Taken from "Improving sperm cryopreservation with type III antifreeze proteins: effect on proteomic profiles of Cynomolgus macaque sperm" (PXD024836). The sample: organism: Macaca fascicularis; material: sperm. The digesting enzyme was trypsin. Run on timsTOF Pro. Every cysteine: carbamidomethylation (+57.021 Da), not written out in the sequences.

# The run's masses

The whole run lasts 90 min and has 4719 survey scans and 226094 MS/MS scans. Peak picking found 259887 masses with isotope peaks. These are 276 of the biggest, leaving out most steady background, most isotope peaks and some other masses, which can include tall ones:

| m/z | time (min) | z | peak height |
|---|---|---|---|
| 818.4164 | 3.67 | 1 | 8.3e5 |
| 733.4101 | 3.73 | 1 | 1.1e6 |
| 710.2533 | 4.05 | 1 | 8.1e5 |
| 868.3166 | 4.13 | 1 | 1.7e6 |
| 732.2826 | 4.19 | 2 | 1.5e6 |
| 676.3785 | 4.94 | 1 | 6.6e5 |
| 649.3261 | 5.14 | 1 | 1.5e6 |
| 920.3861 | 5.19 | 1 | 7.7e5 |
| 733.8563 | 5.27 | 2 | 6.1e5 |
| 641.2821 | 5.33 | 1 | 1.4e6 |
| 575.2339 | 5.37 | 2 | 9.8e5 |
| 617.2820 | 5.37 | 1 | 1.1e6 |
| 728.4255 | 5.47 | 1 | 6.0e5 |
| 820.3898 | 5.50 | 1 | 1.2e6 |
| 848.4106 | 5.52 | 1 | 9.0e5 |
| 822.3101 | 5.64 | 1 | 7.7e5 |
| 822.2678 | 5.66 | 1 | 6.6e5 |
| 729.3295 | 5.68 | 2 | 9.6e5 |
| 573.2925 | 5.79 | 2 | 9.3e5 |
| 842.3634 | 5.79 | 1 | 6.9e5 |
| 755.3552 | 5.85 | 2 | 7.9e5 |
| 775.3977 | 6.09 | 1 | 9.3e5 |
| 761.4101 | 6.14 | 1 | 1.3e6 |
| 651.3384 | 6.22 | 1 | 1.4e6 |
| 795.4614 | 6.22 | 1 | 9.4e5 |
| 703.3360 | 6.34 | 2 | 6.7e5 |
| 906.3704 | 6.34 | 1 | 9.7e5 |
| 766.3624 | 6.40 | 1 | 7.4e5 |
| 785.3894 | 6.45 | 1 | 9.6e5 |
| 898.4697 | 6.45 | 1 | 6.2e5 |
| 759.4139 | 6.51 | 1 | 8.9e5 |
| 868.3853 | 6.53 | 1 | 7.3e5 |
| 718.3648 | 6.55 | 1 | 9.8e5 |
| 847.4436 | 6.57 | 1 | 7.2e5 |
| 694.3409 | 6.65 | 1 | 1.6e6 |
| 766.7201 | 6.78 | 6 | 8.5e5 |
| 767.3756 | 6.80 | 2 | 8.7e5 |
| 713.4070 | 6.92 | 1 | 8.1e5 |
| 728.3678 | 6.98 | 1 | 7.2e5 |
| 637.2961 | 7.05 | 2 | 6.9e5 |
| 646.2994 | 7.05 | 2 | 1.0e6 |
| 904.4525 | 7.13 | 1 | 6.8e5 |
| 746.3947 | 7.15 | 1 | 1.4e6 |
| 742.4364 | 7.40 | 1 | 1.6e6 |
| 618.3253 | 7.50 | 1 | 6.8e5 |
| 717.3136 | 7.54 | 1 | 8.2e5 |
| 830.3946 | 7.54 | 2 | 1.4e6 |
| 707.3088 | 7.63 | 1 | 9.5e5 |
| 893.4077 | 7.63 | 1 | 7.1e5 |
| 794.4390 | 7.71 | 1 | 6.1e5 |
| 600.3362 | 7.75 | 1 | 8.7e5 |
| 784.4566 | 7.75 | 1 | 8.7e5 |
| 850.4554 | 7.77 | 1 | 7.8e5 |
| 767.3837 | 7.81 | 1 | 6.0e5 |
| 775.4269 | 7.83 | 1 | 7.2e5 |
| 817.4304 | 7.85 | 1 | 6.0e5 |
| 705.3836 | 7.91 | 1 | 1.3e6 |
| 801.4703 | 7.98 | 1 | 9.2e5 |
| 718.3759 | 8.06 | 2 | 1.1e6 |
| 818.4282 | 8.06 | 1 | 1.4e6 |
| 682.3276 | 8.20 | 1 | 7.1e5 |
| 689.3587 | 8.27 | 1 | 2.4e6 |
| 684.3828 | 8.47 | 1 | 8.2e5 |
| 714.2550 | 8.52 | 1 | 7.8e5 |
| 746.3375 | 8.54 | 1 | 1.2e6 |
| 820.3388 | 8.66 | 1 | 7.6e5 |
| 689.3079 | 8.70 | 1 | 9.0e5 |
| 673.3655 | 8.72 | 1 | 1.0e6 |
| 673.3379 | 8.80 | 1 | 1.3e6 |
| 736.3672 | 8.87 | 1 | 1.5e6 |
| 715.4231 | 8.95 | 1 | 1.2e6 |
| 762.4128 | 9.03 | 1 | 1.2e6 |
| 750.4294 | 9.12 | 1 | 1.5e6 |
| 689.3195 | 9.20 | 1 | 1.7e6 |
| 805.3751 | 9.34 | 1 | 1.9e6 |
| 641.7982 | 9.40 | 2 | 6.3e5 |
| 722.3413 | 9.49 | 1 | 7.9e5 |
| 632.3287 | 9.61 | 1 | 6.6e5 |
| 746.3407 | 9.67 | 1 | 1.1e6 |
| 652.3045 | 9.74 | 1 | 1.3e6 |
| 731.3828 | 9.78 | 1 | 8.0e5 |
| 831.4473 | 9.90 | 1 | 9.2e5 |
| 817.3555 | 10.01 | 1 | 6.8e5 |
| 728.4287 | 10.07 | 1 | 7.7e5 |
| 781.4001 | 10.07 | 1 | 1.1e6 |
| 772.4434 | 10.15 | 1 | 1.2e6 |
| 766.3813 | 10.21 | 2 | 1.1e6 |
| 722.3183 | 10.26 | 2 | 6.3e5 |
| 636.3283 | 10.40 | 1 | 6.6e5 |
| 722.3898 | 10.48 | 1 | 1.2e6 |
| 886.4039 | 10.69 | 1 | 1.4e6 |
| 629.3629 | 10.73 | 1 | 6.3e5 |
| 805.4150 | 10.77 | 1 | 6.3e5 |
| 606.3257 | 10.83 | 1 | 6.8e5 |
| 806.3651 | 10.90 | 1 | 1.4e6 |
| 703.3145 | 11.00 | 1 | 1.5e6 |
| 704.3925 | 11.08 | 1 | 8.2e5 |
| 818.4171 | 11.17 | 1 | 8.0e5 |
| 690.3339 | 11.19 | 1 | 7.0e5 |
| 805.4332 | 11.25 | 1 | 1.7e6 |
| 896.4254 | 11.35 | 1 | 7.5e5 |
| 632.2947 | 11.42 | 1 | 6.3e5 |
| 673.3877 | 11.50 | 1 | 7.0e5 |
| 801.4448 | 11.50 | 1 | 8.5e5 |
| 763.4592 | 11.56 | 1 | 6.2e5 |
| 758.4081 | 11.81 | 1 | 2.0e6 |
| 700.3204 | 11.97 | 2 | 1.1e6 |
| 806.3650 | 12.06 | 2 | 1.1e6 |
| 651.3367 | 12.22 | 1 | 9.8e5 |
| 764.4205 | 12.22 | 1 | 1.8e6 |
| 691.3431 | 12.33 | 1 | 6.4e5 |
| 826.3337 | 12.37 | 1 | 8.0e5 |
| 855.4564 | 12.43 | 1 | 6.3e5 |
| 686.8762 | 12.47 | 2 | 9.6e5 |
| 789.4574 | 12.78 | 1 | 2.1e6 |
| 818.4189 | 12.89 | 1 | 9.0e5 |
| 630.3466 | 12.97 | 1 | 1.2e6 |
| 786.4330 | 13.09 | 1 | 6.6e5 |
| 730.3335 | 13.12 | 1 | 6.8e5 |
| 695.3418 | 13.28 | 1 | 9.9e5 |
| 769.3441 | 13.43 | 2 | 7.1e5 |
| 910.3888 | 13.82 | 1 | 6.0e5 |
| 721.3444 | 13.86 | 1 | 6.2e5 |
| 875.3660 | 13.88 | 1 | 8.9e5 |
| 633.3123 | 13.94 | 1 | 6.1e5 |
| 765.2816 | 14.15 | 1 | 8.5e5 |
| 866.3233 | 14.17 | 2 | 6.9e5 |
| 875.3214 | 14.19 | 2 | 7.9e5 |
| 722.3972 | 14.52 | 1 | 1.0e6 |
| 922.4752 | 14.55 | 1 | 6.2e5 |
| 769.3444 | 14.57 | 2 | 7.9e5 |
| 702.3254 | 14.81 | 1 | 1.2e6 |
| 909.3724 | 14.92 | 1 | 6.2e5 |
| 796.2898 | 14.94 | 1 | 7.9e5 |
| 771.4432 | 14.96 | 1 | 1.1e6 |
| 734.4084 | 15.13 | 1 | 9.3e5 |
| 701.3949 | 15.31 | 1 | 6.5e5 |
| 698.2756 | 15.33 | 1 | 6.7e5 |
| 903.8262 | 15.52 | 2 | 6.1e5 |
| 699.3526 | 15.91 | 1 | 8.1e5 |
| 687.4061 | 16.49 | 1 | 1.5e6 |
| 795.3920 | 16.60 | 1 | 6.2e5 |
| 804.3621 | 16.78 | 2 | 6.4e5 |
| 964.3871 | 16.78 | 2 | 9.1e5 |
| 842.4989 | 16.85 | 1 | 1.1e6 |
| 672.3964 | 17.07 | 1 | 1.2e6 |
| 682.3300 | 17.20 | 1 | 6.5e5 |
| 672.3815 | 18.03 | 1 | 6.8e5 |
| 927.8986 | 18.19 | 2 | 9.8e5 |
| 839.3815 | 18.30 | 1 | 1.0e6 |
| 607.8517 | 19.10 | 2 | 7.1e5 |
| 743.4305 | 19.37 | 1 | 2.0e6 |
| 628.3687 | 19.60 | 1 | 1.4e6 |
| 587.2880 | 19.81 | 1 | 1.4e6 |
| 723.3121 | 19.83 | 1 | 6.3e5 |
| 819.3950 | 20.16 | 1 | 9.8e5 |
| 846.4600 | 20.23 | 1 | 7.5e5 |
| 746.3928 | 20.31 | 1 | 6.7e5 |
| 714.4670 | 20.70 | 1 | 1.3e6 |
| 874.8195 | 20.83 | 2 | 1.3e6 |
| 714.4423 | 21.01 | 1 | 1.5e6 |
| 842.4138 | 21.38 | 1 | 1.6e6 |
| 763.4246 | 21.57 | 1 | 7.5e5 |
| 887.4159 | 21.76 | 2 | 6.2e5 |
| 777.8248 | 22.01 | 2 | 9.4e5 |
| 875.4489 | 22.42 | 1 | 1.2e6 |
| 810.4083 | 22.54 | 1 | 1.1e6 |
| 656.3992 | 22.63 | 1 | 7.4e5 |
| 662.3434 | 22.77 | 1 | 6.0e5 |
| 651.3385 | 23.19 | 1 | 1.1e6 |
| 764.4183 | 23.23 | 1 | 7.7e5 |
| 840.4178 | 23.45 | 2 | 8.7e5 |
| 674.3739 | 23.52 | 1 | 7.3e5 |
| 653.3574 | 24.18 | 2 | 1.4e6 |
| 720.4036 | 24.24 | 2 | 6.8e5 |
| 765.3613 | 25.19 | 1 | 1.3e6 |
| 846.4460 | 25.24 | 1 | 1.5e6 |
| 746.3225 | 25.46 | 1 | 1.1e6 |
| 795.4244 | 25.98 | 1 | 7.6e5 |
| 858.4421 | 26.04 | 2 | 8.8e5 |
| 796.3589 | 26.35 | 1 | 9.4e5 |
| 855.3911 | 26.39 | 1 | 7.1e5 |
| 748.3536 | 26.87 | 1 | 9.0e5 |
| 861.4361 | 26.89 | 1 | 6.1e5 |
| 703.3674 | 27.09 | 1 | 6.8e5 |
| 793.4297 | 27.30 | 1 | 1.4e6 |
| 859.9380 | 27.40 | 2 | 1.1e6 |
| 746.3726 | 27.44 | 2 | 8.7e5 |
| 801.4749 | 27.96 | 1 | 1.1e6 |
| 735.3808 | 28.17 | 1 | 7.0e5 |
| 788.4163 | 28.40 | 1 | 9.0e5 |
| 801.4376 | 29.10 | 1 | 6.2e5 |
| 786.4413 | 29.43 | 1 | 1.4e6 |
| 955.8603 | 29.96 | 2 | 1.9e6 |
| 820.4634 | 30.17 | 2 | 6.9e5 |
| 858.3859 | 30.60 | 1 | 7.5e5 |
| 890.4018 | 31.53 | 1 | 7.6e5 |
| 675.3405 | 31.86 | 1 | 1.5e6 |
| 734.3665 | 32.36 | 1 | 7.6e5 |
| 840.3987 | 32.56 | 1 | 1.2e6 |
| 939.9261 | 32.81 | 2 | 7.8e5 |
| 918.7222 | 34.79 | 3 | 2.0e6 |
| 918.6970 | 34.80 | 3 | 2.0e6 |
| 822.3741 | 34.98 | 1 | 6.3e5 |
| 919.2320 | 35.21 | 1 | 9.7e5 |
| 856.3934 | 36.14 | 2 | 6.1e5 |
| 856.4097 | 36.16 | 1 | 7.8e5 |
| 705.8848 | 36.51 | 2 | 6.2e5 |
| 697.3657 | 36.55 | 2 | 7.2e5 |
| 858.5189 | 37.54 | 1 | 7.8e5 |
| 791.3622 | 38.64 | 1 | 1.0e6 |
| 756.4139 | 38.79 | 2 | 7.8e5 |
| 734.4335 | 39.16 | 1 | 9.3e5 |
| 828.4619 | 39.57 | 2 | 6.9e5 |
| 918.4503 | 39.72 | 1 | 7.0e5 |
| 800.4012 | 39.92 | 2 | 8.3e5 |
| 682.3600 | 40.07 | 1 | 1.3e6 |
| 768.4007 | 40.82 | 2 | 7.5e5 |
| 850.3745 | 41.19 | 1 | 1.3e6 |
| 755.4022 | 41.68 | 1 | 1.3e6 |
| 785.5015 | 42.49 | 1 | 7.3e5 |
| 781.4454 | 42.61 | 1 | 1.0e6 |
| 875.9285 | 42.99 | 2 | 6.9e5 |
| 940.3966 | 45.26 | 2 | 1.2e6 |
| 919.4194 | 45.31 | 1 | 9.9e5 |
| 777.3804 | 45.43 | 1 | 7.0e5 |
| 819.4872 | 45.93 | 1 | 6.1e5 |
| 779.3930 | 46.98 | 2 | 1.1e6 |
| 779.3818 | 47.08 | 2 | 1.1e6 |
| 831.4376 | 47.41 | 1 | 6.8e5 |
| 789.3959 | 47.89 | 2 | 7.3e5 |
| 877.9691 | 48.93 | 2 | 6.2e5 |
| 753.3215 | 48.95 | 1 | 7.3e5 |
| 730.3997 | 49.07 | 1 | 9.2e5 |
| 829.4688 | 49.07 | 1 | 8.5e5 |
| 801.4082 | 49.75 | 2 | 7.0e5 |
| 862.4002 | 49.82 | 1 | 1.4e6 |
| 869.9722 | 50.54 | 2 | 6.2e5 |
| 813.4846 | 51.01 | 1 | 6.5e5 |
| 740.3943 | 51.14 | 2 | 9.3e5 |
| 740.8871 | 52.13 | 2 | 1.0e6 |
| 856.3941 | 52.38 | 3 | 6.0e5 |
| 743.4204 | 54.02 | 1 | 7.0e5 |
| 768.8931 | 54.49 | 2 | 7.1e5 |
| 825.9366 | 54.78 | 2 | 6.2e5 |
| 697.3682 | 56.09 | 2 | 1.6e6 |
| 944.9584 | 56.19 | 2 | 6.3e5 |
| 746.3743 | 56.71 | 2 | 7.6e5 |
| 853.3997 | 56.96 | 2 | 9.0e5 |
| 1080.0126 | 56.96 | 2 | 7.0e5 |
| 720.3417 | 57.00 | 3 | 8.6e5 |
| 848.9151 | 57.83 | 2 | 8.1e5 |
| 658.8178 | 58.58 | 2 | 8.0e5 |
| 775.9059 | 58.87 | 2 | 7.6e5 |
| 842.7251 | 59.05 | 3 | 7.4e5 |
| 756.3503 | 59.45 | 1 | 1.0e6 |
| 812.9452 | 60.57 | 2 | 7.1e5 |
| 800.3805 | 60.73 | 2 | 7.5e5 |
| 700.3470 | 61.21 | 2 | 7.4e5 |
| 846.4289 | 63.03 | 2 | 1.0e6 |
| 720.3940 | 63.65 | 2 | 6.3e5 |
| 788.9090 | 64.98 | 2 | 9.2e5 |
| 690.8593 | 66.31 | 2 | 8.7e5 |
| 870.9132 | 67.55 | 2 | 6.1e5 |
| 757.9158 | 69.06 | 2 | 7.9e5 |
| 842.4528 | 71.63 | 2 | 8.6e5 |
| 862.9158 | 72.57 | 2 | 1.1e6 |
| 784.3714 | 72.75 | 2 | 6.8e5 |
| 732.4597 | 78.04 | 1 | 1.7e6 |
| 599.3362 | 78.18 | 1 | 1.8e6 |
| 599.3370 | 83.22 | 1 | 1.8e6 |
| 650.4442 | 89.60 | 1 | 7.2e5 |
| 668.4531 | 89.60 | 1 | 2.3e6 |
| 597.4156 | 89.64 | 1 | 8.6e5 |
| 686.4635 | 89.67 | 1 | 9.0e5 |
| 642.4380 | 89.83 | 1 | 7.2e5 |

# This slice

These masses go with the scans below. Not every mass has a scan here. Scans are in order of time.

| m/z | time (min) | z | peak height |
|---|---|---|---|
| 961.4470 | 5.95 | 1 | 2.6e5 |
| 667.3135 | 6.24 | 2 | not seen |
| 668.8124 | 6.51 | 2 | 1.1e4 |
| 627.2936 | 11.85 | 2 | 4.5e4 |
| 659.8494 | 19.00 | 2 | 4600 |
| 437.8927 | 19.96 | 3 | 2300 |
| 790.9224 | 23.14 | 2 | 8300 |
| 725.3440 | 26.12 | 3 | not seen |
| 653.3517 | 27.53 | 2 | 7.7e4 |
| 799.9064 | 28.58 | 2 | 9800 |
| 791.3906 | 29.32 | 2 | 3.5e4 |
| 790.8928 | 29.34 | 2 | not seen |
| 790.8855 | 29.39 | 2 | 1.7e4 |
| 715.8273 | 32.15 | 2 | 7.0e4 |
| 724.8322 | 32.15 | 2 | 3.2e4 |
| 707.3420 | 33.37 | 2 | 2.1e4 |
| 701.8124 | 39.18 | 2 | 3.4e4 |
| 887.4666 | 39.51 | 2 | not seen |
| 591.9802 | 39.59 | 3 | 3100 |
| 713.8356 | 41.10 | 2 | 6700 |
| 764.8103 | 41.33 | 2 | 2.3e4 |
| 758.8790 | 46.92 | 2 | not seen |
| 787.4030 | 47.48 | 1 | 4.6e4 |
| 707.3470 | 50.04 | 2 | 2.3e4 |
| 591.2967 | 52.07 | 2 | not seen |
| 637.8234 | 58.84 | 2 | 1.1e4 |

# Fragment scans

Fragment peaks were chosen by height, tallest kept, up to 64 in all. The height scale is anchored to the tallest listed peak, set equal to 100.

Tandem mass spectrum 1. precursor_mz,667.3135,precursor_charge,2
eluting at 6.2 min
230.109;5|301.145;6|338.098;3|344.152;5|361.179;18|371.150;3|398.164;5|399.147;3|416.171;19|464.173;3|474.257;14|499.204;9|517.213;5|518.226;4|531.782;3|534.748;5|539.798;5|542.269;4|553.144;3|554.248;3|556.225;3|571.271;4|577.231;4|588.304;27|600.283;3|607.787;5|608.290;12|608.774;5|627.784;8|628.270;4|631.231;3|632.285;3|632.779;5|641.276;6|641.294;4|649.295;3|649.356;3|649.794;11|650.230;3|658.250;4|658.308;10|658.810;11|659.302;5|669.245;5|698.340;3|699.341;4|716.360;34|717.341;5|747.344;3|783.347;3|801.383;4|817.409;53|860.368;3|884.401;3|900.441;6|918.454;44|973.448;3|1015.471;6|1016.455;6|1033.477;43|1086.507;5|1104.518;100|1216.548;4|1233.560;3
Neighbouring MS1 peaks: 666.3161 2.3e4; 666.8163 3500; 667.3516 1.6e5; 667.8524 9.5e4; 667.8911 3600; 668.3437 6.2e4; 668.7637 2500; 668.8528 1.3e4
Ranked matches: {"TQADTTQNLGER": "confident"}
Ions assigned: [(230.109, "b2"), (301.145, "b3"), (344.152, "y3-17"), (361.179, "y3"), (398.164, "b4-18"), (399.147, "b4-17"), (416.171, "b4"), (474.257, "y4"), (499.204, "b5-18"), (571.271, "y5-17"), (588.304, "y5"), (607.787, "y11-18^2"), (658.308, "precursor-18^2"), (658.810, "precursor-18^2 isotope"), (699.341, "y6-17"), (716.360, "y6"), (817.409, "y7"), (860.368, "b8"), (900.441, "y8-18"), (918.454, "y8"), (973.448, "b9"), (1015.471, "y9-18"), (1016.455, "y9-17"), (1033.477, "y9"), (1086.507, "y10-18"), (1104.518, "y10")]

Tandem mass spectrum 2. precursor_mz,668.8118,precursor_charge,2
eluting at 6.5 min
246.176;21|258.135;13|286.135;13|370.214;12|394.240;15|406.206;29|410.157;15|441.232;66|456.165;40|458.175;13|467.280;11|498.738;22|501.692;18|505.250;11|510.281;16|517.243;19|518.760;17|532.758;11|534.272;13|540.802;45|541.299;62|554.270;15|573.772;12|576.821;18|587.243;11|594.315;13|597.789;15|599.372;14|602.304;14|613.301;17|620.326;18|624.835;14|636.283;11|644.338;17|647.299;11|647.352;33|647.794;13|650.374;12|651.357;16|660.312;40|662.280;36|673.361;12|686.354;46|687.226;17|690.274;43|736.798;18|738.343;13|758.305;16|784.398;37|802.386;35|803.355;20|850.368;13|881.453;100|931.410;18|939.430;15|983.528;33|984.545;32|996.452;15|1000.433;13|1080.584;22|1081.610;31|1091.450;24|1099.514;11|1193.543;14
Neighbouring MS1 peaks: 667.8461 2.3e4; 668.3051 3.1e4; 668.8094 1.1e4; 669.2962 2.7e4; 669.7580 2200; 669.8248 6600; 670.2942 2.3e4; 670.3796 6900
Ranked matches: {"(pyro)-ETQDPHLQCVK": "probable"}
Ions assigned: [(246.176, "y2"), (406.206, "y3"), (441.232, "y7^2"), (456.165, "b4"), (498.738, "y8^2"), (517.243, "y4-17"), (534.272, "y4"), (554.270, "y9-17^2"), (587.243, "b10-17^2"), (613.301, "y10^2"), (636.283, "internal-PHLQC"), (647.352, "y5"), (660.312, "precursor-17^2"), (662.280, "a6"), (690.274, "b6"), (784.398, "y6"), (803.355, "b7"), (881.453, "y7"), (931.410, "b8"), (1091.450, "b9")]

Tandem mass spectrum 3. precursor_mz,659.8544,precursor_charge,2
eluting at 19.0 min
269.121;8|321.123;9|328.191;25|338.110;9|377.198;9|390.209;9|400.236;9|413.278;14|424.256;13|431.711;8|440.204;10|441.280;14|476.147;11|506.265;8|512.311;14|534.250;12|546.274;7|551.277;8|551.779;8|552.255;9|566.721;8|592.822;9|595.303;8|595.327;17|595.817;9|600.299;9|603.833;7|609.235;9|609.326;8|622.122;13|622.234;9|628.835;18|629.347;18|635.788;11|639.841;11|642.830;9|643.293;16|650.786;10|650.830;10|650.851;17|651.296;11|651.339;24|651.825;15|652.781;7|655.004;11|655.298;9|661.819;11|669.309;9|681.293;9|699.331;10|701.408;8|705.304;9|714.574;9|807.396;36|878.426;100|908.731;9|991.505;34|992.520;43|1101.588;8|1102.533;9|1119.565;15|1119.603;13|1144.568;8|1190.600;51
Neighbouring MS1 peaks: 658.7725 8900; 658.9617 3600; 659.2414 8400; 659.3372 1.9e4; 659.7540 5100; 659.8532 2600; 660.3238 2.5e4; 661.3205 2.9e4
Ranked matches: {"KAQIAFNEELR": "confident"}
Ions assigned: [(328.191, "b3"), (424.256, "b4-17"), (441.280, "b4"), (512.311, "b5"), (546.274, "y4"), (551.277, "y9-18^2"), (551.779, "y9-17^2"), (595.817, "y10^2"), (643.293, "y5-17"), (650.851, "precursor-18^2"), (651.339, "precursor-17^2"), (807.396, "y6"), (878.426, "y7"), (991.505, "y8"), (1102.533, "y9-17"), (1119.565, "y9"), (1144.568, "b10"), (1190.600, "y10")]

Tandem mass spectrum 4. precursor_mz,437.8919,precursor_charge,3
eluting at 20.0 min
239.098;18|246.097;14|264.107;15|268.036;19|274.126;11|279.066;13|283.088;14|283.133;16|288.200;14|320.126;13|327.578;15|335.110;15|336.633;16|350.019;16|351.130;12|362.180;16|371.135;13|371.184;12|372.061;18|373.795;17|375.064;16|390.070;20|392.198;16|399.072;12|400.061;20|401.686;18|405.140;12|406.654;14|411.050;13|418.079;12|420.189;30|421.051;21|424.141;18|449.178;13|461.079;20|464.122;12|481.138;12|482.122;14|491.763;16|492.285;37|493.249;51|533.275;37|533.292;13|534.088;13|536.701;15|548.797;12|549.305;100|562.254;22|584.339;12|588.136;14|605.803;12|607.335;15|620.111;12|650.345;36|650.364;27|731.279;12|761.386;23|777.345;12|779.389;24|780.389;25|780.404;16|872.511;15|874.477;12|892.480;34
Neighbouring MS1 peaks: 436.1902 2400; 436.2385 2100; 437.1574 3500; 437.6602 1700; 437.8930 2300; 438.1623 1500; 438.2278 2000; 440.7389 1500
Ranked matches: {"GAT(-h2o)AHLETGGFIR": "likely"}
Ions assigned: [(283.133, "b4"), (288.200, "y2"), (392.198, "a5"), (401.686, "b9-18^2"), (420.189, "b5"), (492.285, "y4"), (533.275, "b6"), (549.305, "y5"), (650.364, "y6"), (761.386, "y7-18"), (779.389, "y7"), (874.477, "y8-18"), (892.480, "y8")]

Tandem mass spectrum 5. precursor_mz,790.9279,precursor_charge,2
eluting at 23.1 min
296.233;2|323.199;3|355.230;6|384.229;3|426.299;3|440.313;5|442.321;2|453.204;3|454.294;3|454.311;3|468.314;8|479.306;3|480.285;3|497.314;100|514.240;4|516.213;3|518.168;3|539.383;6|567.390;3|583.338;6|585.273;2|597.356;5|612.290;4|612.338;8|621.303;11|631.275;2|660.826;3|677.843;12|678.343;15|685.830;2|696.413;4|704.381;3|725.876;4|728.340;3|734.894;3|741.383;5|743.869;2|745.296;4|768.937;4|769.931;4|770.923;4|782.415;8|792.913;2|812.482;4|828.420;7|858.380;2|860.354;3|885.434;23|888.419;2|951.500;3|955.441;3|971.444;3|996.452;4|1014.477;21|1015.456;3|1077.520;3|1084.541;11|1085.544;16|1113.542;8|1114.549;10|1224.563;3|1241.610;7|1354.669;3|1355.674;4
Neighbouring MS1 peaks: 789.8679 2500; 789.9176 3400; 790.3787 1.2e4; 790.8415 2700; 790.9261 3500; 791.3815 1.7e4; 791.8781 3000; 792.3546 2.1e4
Ranked matches: {"LLIQVEGSEDPPKR": "confident"}
Ions assigned: [(355.230, "internal-LIQ"), (468.314, "b4"), (479.306, "y4-18"), (480.285, "y4-17"), (497.314, "y4"), (612.290, "y11-18^2"), (612.338, "y5"), (621.303, "y11^2"), (677.843, "y12^2"), (678.343, "y12^2 isotope"), (696.413, "b6"), (725.876, "y13-17^2"), (741.383, "y6"), (782.415, "precursor-17^2"), (828.420, "y7"), (885.434, "y8"), (951.500, "b9-18"), (1014.477, "y9"), (1084.541, "b10"), (1113.542, "y10"), (1114.549, "y10 isotope"), (1224.563, "y11-17"), (1241.610, "y11"), (1354.669, "y12"), (1355.674, "y12 isotope")]

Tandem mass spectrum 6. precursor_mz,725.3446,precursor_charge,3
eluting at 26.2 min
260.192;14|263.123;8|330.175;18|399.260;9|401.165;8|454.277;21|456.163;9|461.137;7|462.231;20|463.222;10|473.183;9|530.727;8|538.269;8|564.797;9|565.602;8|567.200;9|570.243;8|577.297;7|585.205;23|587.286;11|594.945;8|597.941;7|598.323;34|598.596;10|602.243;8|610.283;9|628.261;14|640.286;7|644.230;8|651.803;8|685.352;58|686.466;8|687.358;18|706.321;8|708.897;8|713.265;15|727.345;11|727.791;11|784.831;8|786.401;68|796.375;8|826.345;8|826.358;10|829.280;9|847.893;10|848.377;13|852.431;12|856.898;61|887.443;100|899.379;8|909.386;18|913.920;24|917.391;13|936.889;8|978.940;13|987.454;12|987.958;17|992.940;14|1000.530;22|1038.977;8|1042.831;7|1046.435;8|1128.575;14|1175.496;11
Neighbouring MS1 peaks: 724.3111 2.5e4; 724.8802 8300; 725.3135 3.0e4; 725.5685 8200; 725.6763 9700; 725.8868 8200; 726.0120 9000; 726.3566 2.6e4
Ranked matches: {"VTFNPDNEEQLTTSGSGHIK": "confident"}
Ions assigned: [(260.192, "y2"), (330.175, "b3-18"), (454.277, "y4"), (462.231, "b4"), (564.797, "y11^2"), (585.205, "internal-PDNEE"), (598.323, "y6"), (685.352, "y7"), (713.265, "internal-PDNEEQ"), (786.401, "y8"), (847.893, "y16-18^2"), (848.377, "y16-17^2"), (856.898, "y16^2"), (887.443, "y9"), (899.379, "b8-18"), (913.920, "y17^2"), (917.391, "b8"), (978.940, "y18-17^2"), (987.454, "y18^2"), (987.958, "y18^2 isotope"), (1000.530, "y10"), (1046.435, "b9")]

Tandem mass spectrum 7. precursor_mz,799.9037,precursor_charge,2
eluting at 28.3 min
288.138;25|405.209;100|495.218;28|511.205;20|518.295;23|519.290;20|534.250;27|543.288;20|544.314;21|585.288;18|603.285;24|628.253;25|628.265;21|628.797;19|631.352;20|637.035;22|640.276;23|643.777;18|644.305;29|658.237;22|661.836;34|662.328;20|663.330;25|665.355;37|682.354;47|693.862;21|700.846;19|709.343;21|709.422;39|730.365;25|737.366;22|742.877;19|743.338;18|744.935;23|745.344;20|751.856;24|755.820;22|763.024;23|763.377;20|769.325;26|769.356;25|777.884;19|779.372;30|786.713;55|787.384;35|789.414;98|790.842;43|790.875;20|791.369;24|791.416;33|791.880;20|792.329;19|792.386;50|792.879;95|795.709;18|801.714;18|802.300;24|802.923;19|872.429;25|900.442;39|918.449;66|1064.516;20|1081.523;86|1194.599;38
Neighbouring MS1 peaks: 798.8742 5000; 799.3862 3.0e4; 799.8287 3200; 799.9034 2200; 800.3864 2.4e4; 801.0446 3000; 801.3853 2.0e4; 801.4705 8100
Ranked matches: {"IYQIYEGTSQIQR": "confident"}
Ions assigned: [(405.209, "b3"), (518.295, "b4"), (534.250, "internal-QIYE"), (544.314, "y4"), (631.352, "y5"), (661.836, "y11^2"), (789.414, "y7"), (792.386, "b6-18"), (900.442, "y8-18"), (918.449, "y8"), (1064.516, "y9-17"), (1081.523, "y9"), (1194.599, "y10")]

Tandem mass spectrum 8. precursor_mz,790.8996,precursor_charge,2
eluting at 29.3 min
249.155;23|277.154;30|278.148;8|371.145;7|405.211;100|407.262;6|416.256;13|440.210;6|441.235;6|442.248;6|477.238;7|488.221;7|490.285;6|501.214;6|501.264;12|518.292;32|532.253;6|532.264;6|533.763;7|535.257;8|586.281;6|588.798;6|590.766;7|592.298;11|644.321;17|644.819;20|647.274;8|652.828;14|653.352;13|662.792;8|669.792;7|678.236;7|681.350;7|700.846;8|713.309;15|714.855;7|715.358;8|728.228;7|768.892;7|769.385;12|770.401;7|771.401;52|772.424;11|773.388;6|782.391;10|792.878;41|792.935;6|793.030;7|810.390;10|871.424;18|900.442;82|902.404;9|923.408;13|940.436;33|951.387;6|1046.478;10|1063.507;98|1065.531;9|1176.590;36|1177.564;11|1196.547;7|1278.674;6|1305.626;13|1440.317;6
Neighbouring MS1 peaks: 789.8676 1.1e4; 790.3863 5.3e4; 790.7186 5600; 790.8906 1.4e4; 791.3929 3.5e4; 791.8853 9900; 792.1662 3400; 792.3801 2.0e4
Against scan 7, the neutral mass is about 18.01 Da lighter. Shared peaks include that scan's b3 and b4. Moved by the same mass, divided by the ion's charge: that scan's y7 to 771.401, y8 to 900.442, y9 to 1063.507, y10 to 1176.590, y11^2 to 652.828.
Ranked matches: {"IYQIYEGT(-h2o)SQIQR": "possible", "IYQIYEGTS(-h2o)QIQR": "unlikely"}
The doubt is over which residue is modified.
Ions assigned (top candidate): [(249.155, "a2"), (277.154, "b2"), (405.211, "b3"), (416.256, "y3"), (501.264, "b4-17"), (518.292, "b4"), (532.264, "y9^2"), (588.798, "y10^2"), (644.321, "y11-17^2"), (644.819, "y11-17^2 isotope"), (652.828, "y11^2"), (681.350, "b5"), (771.401, "y7"), (782.391, "precursor-17^2"), (810.390, "b6"), (900.442, "y8"), (1046.478, "y9-17"), (1063.507, "y9"), (1176.590, "y10")]

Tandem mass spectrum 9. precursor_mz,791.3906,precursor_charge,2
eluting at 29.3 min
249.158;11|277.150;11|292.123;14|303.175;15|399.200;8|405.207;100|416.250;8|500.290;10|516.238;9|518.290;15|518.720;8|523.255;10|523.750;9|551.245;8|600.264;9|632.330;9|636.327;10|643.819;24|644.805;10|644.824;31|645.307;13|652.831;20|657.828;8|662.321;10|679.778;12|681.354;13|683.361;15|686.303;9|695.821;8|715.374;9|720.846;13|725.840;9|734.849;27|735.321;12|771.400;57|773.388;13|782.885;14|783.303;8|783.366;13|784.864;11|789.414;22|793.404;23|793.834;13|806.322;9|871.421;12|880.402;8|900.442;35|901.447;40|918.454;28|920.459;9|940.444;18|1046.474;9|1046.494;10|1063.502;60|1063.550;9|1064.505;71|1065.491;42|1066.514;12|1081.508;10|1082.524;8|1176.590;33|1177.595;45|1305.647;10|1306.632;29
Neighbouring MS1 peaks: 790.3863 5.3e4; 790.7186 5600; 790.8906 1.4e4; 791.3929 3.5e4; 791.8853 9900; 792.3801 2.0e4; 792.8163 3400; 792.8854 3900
Ranked matches: not identified

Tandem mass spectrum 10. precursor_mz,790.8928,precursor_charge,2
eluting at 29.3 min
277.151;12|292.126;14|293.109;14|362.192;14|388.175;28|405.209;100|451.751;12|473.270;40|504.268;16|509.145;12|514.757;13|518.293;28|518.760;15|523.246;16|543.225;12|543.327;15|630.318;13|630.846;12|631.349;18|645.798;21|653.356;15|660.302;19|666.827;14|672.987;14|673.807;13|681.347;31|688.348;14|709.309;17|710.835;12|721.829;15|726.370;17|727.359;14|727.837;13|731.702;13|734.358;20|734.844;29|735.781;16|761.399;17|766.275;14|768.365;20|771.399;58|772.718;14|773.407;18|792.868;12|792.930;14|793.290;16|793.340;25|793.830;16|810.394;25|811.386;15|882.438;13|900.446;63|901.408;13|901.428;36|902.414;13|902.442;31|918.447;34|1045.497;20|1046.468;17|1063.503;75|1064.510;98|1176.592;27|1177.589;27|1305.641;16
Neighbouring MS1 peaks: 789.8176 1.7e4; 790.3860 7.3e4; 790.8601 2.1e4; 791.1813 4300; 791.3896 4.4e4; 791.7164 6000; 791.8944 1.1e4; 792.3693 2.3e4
Relative to scan 7, the neutral mass is about 18.02 Da lighter. The peaks in common include that scan's b3, b4 and y5. Shifted by that mass: that scan's y7 to 771.399, y8 to 900.446, y9 to 1063.503, y10 to 1176.592.
Ranked matches: {"IYQIYEGT(-h2o)SQIQR": "probable"}
Ions assigned: [(277.151, "b2"), (405.209, "b3"), (518.293, "b4"), (523.246, "y9-18^2"), (631.349, "y5"), (653.356, "a5"), (681.347, "b5"), (734.358, "y12^2"), (771.399, "y7"), (810.394, "b6"), (882.438, "y8-18"), (900.446, "y8"), (1045.497, "y9-18"), (1046.468, "y9-17"), (1063.503, "y9"), (1064.510, "y9 isotope"), (1176.592, "y10"), (1177.589, "y10 isotope")]

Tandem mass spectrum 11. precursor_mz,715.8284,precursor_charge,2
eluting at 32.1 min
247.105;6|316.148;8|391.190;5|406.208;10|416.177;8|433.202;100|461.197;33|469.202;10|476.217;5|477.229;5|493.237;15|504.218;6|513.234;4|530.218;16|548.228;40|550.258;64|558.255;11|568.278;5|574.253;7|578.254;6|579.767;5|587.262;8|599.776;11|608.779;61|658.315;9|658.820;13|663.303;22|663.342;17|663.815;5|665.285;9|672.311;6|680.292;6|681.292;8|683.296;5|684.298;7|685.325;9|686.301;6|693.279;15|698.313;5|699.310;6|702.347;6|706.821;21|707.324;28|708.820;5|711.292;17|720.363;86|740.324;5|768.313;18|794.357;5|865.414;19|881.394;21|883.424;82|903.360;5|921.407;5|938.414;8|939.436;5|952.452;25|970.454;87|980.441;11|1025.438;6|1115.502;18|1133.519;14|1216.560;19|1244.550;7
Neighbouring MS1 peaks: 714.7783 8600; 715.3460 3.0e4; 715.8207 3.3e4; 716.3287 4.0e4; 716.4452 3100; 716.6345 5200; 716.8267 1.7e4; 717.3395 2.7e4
Ranked matches: {"DVT(-h2o)YSYGLGSCVK": "possible", "DVTYS(-h2o)YGLGSCVK": "unlikely"}
The doubt is over which residue is modified.
Ions assigned (top candidate): [(247.105, "internal-T(-h2o)Y"), (406.208, "y3"), (433.202, "a4"), (461.197, "b4"), (476.217, "y4-17"), (493.237, "y4"), (530.218, "b5-18"), (548.228, "b5"), (550.258, "y5"), (558.255, "y10-18^2"), (599.776, "y11-18^2"), (608.779, "y11^2"), (658.315, "y12^2"), (658.820, "y12^2 isotope"), (663.342, "y6"), (683.296, "a6"), (693.279, "b6-18"), (702.347, "y7-18"), (706.821, "precursor-18^2"), (707.324, "precursor-18^2 isotope"), (711.292, "b6"), (720.363, "y7"), (768.313, "b7"), (865.414, "y8-18"), (881.394, "b8"), (883.424, "y8"), (938.414, "b9"), (952.452, "y9-18"), (970.454, "y9"), (1025.438, "b10"), (1115.502, "y10-18"), (1133.519, "y10"), (1216.560, "y11")]

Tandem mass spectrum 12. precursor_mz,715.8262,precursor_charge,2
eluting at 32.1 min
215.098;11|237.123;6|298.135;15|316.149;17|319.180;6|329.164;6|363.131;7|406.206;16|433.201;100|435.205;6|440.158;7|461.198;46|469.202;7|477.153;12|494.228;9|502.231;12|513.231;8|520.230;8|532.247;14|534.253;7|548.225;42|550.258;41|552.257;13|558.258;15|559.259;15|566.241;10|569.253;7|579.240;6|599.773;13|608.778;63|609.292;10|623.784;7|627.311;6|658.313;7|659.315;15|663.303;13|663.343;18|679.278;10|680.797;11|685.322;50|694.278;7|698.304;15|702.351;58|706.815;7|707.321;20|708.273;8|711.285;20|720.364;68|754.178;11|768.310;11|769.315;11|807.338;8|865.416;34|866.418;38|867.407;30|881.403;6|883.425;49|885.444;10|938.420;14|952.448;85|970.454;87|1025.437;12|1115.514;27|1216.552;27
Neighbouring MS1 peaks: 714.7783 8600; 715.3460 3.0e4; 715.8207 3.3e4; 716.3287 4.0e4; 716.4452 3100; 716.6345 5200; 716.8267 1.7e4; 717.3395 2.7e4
Ranked matches: {"DVTYS(-h2o)YGLGSCVK": "likely"}
Ions assigned: [(215.098, "b2"), (298.135, "b3-18"), (316.149, "b3"), (406.206, "y3"), (433.201, "internal-VTYS(-h2o)"), (461.198, "b4-18"), (532.247, "y5-18"), (548.225, "b5"), (550.258, "y5"), (558.258, "y10^2"), (599.773, "y11-18^2"), (608.778, "y11^2"), (658.313, "y12^2"), (663.343, "y6"), (702.351, "y7-18"), (706.815, "precursor-18^2"), (707.321, "precursor-17^2"), (711.285, "b6"), (720.364, "y7"), (768.310, "b7"), (865.416, "y8-18"), (866.418, "y8-18 isotope"), (881.403, "b8"), (883.425, "y8"), (938.420, "b9"), (952.448, "y9"), (1025.437, "b10"), (1115.514, "y10"), (1216.552, "y11")]

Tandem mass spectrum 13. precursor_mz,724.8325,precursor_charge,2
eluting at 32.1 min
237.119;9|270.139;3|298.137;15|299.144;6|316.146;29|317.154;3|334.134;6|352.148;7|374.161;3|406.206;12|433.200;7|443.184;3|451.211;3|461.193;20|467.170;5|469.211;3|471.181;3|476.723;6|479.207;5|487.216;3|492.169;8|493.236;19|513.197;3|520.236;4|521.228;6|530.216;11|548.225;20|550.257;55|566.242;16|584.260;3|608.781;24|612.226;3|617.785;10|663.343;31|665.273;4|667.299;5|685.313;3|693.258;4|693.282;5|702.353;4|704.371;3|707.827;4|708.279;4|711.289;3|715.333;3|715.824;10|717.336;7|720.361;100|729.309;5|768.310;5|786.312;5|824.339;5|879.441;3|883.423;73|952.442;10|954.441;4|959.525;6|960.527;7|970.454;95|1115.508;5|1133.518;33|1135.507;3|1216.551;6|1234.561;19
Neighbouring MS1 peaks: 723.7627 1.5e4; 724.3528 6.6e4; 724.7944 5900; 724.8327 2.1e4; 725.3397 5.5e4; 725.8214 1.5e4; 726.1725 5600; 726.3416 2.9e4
Ranked matches: {"DVTYSYGLGSCVK": "confident"}
Ions assigned: [(298.137, "b3-18"), (316.146, "b3"), (334.134, "internal-TYS-18"), (352.148, "internal-TYS"), (406.206, "y3"), (451.211, "a4"), (461.193, "b4-18"), (471.181, "internal-YSYG"), (476.723, "y9-18^2"), (479.207, "b4"), (493.236, "y4"), (548.225, "b5-18"), (550.257, "y5"), (566.242, "b5"), (608.781, "y11-18^2"), (617.785, "y11^2"), (663.343, "y6"), (702.353, "y7-18"), (711.289, "b6-18"), (715.824, "precursor-18^2"), (720.361, "y7"), (768.310, "b7-18"), (786.312, "b7"), (883.423, "y8"), (952.442, "y9-18"), (970.454, "y9"), (1115.508, "y10-18"), (1133.518, "y10"), (1216.551, "y11-18"), (1234.561, "y11")]

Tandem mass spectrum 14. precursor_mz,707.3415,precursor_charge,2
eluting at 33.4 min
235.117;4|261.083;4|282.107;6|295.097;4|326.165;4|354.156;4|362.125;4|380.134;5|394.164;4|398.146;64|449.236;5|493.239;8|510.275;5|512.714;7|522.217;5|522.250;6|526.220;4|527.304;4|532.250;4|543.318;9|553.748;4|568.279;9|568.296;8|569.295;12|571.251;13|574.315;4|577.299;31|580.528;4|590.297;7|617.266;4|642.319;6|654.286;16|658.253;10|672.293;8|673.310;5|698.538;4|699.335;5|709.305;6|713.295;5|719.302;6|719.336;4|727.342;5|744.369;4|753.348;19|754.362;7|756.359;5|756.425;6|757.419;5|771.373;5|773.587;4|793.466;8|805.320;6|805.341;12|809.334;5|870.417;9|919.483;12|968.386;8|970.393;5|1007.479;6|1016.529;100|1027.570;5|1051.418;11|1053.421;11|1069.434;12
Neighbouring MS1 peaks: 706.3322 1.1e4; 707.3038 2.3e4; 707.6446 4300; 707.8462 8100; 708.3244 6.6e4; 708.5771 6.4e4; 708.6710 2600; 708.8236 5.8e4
Ranked matches: {"MEHPYFYTVVK": "confident"}
Ions assigned: [(235.117, "internal-HP"), (261.083, "b2"), (380.134, "b3-18"), (394.164, "b6-18^2"), (398.146, "b3"), (526.220, "b8-18^2"), (568.296, "y9-18^2"), (571.251, "internal-PYFY"), (577.299, "y9^2"), (658.253, "b5"), (672.293, "internal-PYFYT"), (756.425, "y6"), (805.341, "b6"), (919.483, "y7"), (968.386, "b7"), (1016.529, "y8"), (1051.418, "b8-18"), (1069.434, "b8")]

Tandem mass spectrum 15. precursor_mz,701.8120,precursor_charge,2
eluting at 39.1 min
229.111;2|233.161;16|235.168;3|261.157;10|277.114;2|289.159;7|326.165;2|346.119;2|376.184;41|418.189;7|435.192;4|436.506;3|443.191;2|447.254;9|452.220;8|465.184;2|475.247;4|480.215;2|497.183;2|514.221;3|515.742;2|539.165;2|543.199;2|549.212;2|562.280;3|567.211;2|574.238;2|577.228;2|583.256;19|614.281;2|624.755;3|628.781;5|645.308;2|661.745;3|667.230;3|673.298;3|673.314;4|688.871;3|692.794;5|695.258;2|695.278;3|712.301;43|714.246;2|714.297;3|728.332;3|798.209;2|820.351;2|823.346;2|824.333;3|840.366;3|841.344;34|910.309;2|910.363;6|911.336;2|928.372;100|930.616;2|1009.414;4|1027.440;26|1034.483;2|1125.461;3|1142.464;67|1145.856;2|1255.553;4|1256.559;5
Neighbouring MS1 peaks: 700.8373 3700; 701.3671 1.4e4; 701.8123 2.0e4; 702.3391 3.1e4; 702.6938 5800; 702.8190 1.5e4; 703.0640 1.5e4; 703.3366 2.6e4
Ranked matches: {"FLDVSEEMYNR": "confident"}
Ions assigned: [(233.161, "a2"), (261.157, "b2"), (289.159, "y2"), (346.119, "internal-SEE"), (376.184, "b3"), (435.192, "y3-17"), (447.254, "a4"), (452.220, "y3"), (475.247, "b4"), (514.221, "y8^2"), (562.280, "b5"), (583.256, "y4"), (673.314, "b6-18"), (692.794, "precursor-18^2"), (695.278, "y5-17"), (712.301, "y5"), (820.351, "b7"), (823.346, "y6-18"), (841.344, "y6"), (910.363, "y7-18"), (911.336, "y7-17"), (928.372, "y7"), (1009.414, "y8-18"), (1027.440, "y8"), (1142.464, "y9"), (1255.553, "y10"), (1256.559, "y10 isotope")]

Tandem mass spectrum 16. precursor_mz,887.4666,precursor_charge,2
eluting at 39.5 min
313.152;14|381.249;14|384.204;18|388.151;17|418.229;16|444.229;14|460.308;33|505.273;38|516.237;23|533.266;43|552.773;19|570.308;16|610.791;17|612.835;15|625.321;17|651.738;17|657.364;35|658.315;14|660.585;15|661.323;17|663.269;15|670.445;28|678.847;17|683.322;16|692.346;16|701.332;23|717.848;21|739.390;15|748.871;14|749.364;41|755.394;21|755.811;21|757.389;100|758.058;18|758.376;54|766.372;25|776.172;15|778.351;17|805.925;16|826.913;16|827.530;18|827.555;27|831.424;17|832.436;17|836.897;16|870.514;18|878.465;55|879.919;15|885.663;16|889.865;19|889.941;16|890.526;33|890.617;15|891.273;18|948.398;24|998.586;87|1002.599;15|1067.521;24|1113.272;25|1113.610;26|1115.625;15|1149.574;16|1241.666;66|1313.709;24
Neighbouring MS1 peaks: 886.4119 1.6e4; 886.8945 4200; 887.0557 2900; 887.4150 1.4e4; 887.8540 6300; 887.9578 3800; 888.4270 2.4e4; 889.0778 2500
Ranked matches: {"LFSNAQDGDRPLSILK": "confident"}
Ions assigned: [(460.308, "y4"), (505.273, "a5"), (516.237, "b5-17"), (533.266, "b5"), (661.323, "b6"), (670.445, "y6"), (701.332, "b13^2"), (748.871, "b14-18^2"), (749.364, "b14-17^2"), (757.389, "y14^2"), (878.465, "precursor-18^2"), (948.398, "b9"), (998.586, "y9"), (1113.610, "y10"), (1241.666, "y11")]

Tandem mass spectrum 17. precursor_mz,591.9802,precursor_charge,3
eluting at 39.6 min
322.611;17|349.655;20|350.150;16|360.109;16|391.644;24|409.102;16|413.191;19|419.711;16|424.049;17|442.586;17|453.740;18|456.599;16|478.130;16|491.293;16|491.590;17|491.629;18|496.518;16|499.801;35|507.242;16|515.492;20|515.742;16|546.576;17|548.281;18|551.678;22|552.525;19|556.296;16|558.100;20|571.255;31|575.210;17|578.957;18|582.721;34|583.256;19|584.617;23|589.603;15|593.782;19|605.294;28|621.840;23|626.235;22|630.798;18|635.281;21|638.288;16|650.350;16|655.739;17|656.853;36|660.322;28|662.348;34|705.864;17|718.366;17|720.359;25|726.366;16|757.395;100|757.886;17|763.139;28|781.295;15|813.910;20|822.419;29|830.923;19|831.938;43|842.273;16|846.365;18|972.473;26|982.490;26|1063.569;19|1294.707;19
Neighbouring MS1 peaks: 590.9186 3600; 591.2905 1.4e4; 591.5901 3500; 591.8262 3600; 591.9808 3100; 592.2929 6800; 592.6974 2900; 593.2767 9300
Ranked matches: {"LFSNAQDGDRPLSILK": "probable"}
Ions assigned: [(491.293, "y9-17^2"), (499.801, "y9^2"), (656.853, "y12^2"), (757.395, "y14^2"), (757.886, "b14^2"), (822.419, "y15-17^2"), (830.923, "y15^2"), (1294.707, "y12-18")]

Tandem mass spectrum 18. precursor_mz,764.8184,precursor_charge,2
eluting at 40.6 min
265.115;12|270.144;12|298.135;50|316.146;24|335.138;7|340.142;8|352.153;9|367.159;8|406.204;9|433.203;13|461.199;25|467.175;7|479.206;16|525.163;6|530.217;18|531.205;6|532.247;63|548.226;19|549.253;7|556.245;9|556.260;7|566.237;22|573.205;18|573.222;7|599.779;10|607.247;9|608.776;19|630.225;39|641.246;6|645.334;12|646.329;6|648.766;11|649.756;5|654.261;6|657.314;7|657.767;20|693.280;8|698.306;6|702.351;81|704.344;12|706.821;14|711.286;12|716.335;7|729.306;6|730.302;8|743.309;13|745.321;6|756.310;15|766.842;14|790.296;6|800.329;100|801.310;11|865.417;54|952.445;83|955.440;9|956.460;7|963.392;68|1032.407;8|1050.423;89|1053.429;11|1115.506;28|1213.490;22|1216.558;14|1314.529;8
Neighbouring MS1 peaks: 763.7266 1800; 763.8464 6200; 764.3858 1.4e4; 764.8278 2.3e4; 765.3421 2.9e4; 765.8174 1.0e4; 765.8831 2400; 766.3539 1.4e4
Against scan 13, this peptide measures about 79.97 Da heavier. Recurring here: that scan's b3, b4, b5 and y3. Shifted by that mass: scan 13's y4 to 573.205, y5 to 630.225, y6 to 743.309, y7 to 800.329, y8 to 963.392.
Ranked matches: {"DVTYSYGLGS(ph)CVK": "confident"}
Ions assigned: [(265.115, "internal-TY"), (298.135, "b3-18"), (316.146, "b3"), (406.204, "y3"), (461.199, "b4-18"), (479.206, "b4"), (532.247, "y5-98"), (548.226, "b5-18"), (566.237, "b5"), (573.205, "y4"), (607.247, "y10^2"), (608.776, "y11-98^2"), (630.225, "y5"), (645.334, "y6-98"), (648.766, "y11-18^2"), (657.767, "y11^2"), (698.306, "y12-18^2"), (702.351, "y7-98"), (711.286, "b6-18"), (729.306, "b6"), (743.309, "y6"), (756.310, "precursor-17^2"), (800.329, "y7"), (865.417, "y8-98"), (952.445, "y9-98"), (963.392, "y8"), (1032.407, "y9-18"), (1050.423, "y9"), (1115.506, "y10-98"), (1213.490, "y10"), (1216.558, "y11-98"), (1314.529, "y11")]

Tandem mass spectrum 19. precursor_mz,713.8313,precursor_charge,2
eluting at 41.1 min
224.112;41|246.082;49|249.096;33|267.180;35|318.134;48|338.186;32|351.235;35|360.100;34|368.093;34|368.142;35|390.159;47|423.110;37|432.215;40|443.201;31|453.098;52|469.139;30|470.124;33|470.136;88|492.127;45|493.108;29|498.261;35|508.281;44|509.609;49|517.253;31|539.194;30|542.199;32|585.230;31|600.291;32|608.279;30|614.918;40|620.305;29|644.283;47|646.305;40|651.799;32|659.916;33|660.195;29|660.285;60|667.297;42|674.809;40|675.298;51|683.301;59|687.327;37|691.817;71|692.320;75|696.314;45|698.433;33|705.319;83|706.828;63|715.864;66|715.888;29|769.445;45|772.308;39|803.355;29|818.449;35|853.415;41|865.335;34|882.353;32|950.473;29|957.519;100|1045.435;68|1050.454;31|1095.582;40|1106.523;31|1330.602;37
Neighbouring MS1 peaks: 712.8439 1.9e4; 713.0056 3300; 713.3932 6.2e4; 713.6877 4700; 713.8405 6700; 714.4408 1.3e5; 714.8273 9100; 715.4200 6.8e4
Ranked matches: {"PADDEMLFIYGR": "possible"}
Ions assigned: [(508.281, "y4"), (705.319, "precursor-17^2"), (772.308, "b7")]

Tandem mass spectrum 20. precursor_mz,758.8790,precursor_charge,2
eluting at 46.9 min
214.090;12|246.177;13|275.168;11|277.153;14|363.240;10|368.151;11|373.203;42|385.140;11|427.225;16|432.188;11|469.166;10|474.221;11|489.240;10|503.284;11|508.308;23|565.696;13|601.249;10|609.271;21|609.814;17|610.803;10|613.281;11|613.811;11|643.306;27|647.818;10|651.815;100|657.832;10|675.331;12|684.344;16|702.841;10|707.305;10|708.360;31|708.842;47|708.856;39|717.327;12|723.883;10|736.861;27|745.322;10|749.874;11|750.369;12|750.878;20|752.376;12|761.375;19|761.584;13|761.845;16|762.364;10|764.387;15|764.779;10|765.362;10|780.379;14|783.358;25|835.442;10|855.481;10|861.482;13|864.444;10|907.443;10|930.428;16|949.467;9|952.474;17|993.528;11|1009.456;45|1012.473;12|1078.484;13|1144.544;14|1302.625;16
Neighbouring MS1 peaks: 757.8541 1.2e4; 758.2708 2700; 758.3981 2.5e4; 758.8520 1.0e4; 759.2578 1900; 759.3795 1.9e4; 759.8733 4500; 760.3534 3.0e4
Ranked matches: unassigned

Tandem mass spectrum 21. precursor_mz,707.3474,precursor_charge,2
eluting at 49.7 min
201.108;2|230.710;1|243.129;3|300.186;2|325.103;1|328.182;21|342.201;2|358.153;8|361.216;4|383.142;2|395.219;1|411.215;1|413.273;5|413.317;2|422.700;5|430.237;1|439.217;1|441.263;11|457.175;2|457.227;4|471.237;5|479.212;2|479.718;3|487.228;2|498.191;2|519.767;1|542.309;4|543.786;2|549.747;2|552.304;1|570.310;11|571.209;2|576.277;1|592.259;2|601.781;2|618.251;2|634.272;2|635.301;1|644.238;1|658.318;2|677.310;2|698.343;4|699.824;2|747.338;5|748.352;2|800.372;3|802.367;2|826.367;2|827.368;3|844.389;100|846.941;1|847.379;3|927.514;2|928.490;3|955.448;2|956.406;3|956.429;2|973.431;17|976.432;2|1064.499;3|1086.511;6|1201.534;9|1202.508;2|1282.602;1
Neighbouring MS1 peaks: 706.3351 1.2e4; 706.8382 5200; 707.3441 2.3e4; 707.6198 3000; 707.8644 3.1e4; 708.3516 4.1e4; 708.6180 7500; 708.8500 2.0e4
Ranked matches: {"LVDLEPGT(-h2o)MDSVR": "possible", "LVDLEPGTMD(-h2o)SVR": "unlikely"}
The doubt is over which residue is modified.
Ions assigned (top candidate): [(243.129, "internal-LE"), (300.186, "a3"), (328.182, "b3"), (361.216, "y3"), (413.273, "a4"), (422.700, "y8^2"), (441.263, "b4"), (457.227, "internal-VDLE"), (487.228, "y9^2"), (552.304, "b5-18"), (570.310, "b5"), (571.209, "internal-PGT(-h2o)MDS"), (592.259, "y11-18^2"), (698.343, "precursor-18^2"), (747.338, "y7"), (826.367, "y8-18"), (827.368, "y8-17"), (844.389, "y8"), (955.448, "y9-18"), (956.406, "y9-17"), (973.431, "y9"), (1086.511, "y10"), (1201.534, "y11"), (1282.602, "y12-18")]

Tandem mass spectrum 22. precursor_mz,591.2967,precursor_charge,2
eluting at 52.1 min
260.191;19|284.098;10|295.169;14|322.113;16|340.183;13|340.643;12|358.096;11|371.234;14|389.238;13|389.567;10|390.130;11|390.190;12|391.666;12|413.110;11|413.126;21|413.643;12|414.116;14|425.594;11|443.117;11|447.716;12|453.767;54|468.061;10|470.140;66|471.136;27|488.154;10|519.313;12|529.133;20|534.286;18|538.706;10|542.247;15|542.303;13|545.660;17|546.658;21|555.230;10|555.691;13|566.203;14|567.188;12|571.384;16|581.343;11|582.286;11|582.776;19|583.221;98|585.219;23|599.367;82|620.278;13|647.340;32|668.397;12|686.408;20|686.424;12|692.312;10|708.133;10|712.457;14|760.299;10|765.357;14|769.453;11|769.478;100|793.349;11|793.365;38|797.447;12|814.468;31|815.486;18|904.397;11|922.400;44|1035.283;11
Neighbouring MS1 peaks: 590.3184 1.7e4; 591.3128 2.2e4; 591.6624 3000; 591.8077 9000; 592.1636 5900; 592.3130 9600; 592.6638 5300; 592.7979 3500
Ranked matches: {"DCHGLPIEIK": "confident"}
Ions assigned: [(260.191, "y2"), (340.183, "internal-PIE"), (340.643, "b6^2"), (371.234, "y3-18"), (389.238, "y3"), (413.126, "b3"), (453.767, "y8^2"), (470.140, "b4"), (555.230, "a5"), (582.286, "precursor-18^2"), (582.776, "precursor-17^2"), (583.221, "b5"), (599.367, "y5"), (712.457, "y6"), (769.478, "y7"), (793.365, "b7"), (904.397, "b8-18"), (922.400, "b8")]

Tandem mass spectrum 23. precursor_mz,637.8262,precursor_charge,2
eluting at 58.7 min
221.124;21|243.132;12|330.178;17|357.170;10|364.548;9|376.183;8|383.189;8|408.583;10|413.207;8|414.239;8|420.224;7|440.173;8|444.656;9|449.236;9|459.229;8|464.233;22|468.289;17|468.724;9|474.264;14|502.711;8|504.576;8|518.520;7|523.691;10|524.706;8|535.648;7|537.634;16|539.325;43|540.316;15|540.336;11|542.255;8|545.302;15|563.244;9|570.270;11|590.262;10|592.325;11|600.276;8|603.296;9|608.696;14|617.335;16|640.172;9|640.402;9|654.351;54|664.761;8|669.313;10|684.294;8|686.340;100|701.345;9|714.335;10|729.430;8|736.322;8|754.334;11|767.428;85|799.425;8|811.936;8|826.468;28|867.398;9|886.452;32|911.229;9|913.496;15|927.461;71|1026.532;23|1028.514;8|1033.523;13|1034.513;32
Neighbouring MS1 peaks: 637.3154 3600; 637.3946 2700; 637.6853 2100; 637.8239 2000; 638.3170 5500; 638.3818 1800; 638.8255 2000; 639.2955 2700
Ranked matches: {"FTVCLDAPVPR": "confident"}
Ions assigned: [(221.124, "a2"), (330.178, "b3-18"), (383.189, "internal-DAPV"), (464.233, "y8^2"), (468.289, "y4"), (539.325, "y5"), (603.296, "b5-18"), (654.351, "y6"), (736.322, "b6"), (767.428, "y7"), (927.461, "y8"), (1026.532, "y9")]

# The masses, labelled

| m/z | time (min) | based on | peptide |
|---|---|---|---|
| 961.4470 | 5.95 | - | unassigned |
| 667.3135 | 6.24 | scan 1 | TQADTTQNLGER |
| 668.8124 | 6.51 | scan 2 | (pyro)-ETQDPHLQCVK |
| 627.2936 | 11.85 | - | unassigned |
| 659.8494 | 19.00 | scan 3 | KAQIAFNEELR |
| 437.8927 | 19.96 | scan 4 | GAT(-h2o)AHLETGGFIR (uncertain) |
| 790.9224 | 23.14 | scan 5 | LLIQVEGSEDPPKR |
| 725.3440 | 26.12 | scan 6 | VTFNPDNEEQLTTSGSGHIK |
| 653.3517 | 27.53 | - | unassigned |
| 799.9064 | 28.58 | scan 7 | IYQIYEGTSQIQR |
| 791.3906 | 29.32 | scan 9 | unassigned |
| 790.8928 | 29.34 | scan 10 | IYQIYEGT(-h2o)SQIQR |
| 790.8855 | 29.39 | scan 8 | IYQIYEGT(-h2o)SQIQR (site uncertain) |
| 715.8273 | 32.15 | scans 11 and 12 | DVTYS(-h2o)YGLGSCVK (uncertain) |
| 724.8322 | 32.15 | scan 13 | DVTYSYGLGSCVK |
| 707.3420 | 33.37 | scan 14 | MEHPYFYTVVK |
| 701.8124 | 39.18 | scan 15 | FLDVSEEMYNR |
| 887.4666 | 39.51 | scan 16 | LFSNAQDGDRPLSILK |
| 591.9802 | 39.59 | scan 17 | LFSNAQDGDRPLSILK |
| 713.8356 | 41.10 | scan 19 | PADDEMLFIYGR (only a guess) |
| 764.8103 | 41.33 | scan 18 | DVTYSYGLGS(ph)CVK |
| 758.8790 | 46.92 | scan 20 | unassigned |
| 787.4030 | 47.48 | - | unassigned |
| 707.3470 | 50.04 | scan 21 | LVDLEPGT(-h2o)MDSVR (site uncertain) |
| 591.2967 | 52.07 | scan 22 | DCHGLPIEIK |
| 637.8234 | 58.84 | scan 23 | FTVCLDAPVPR |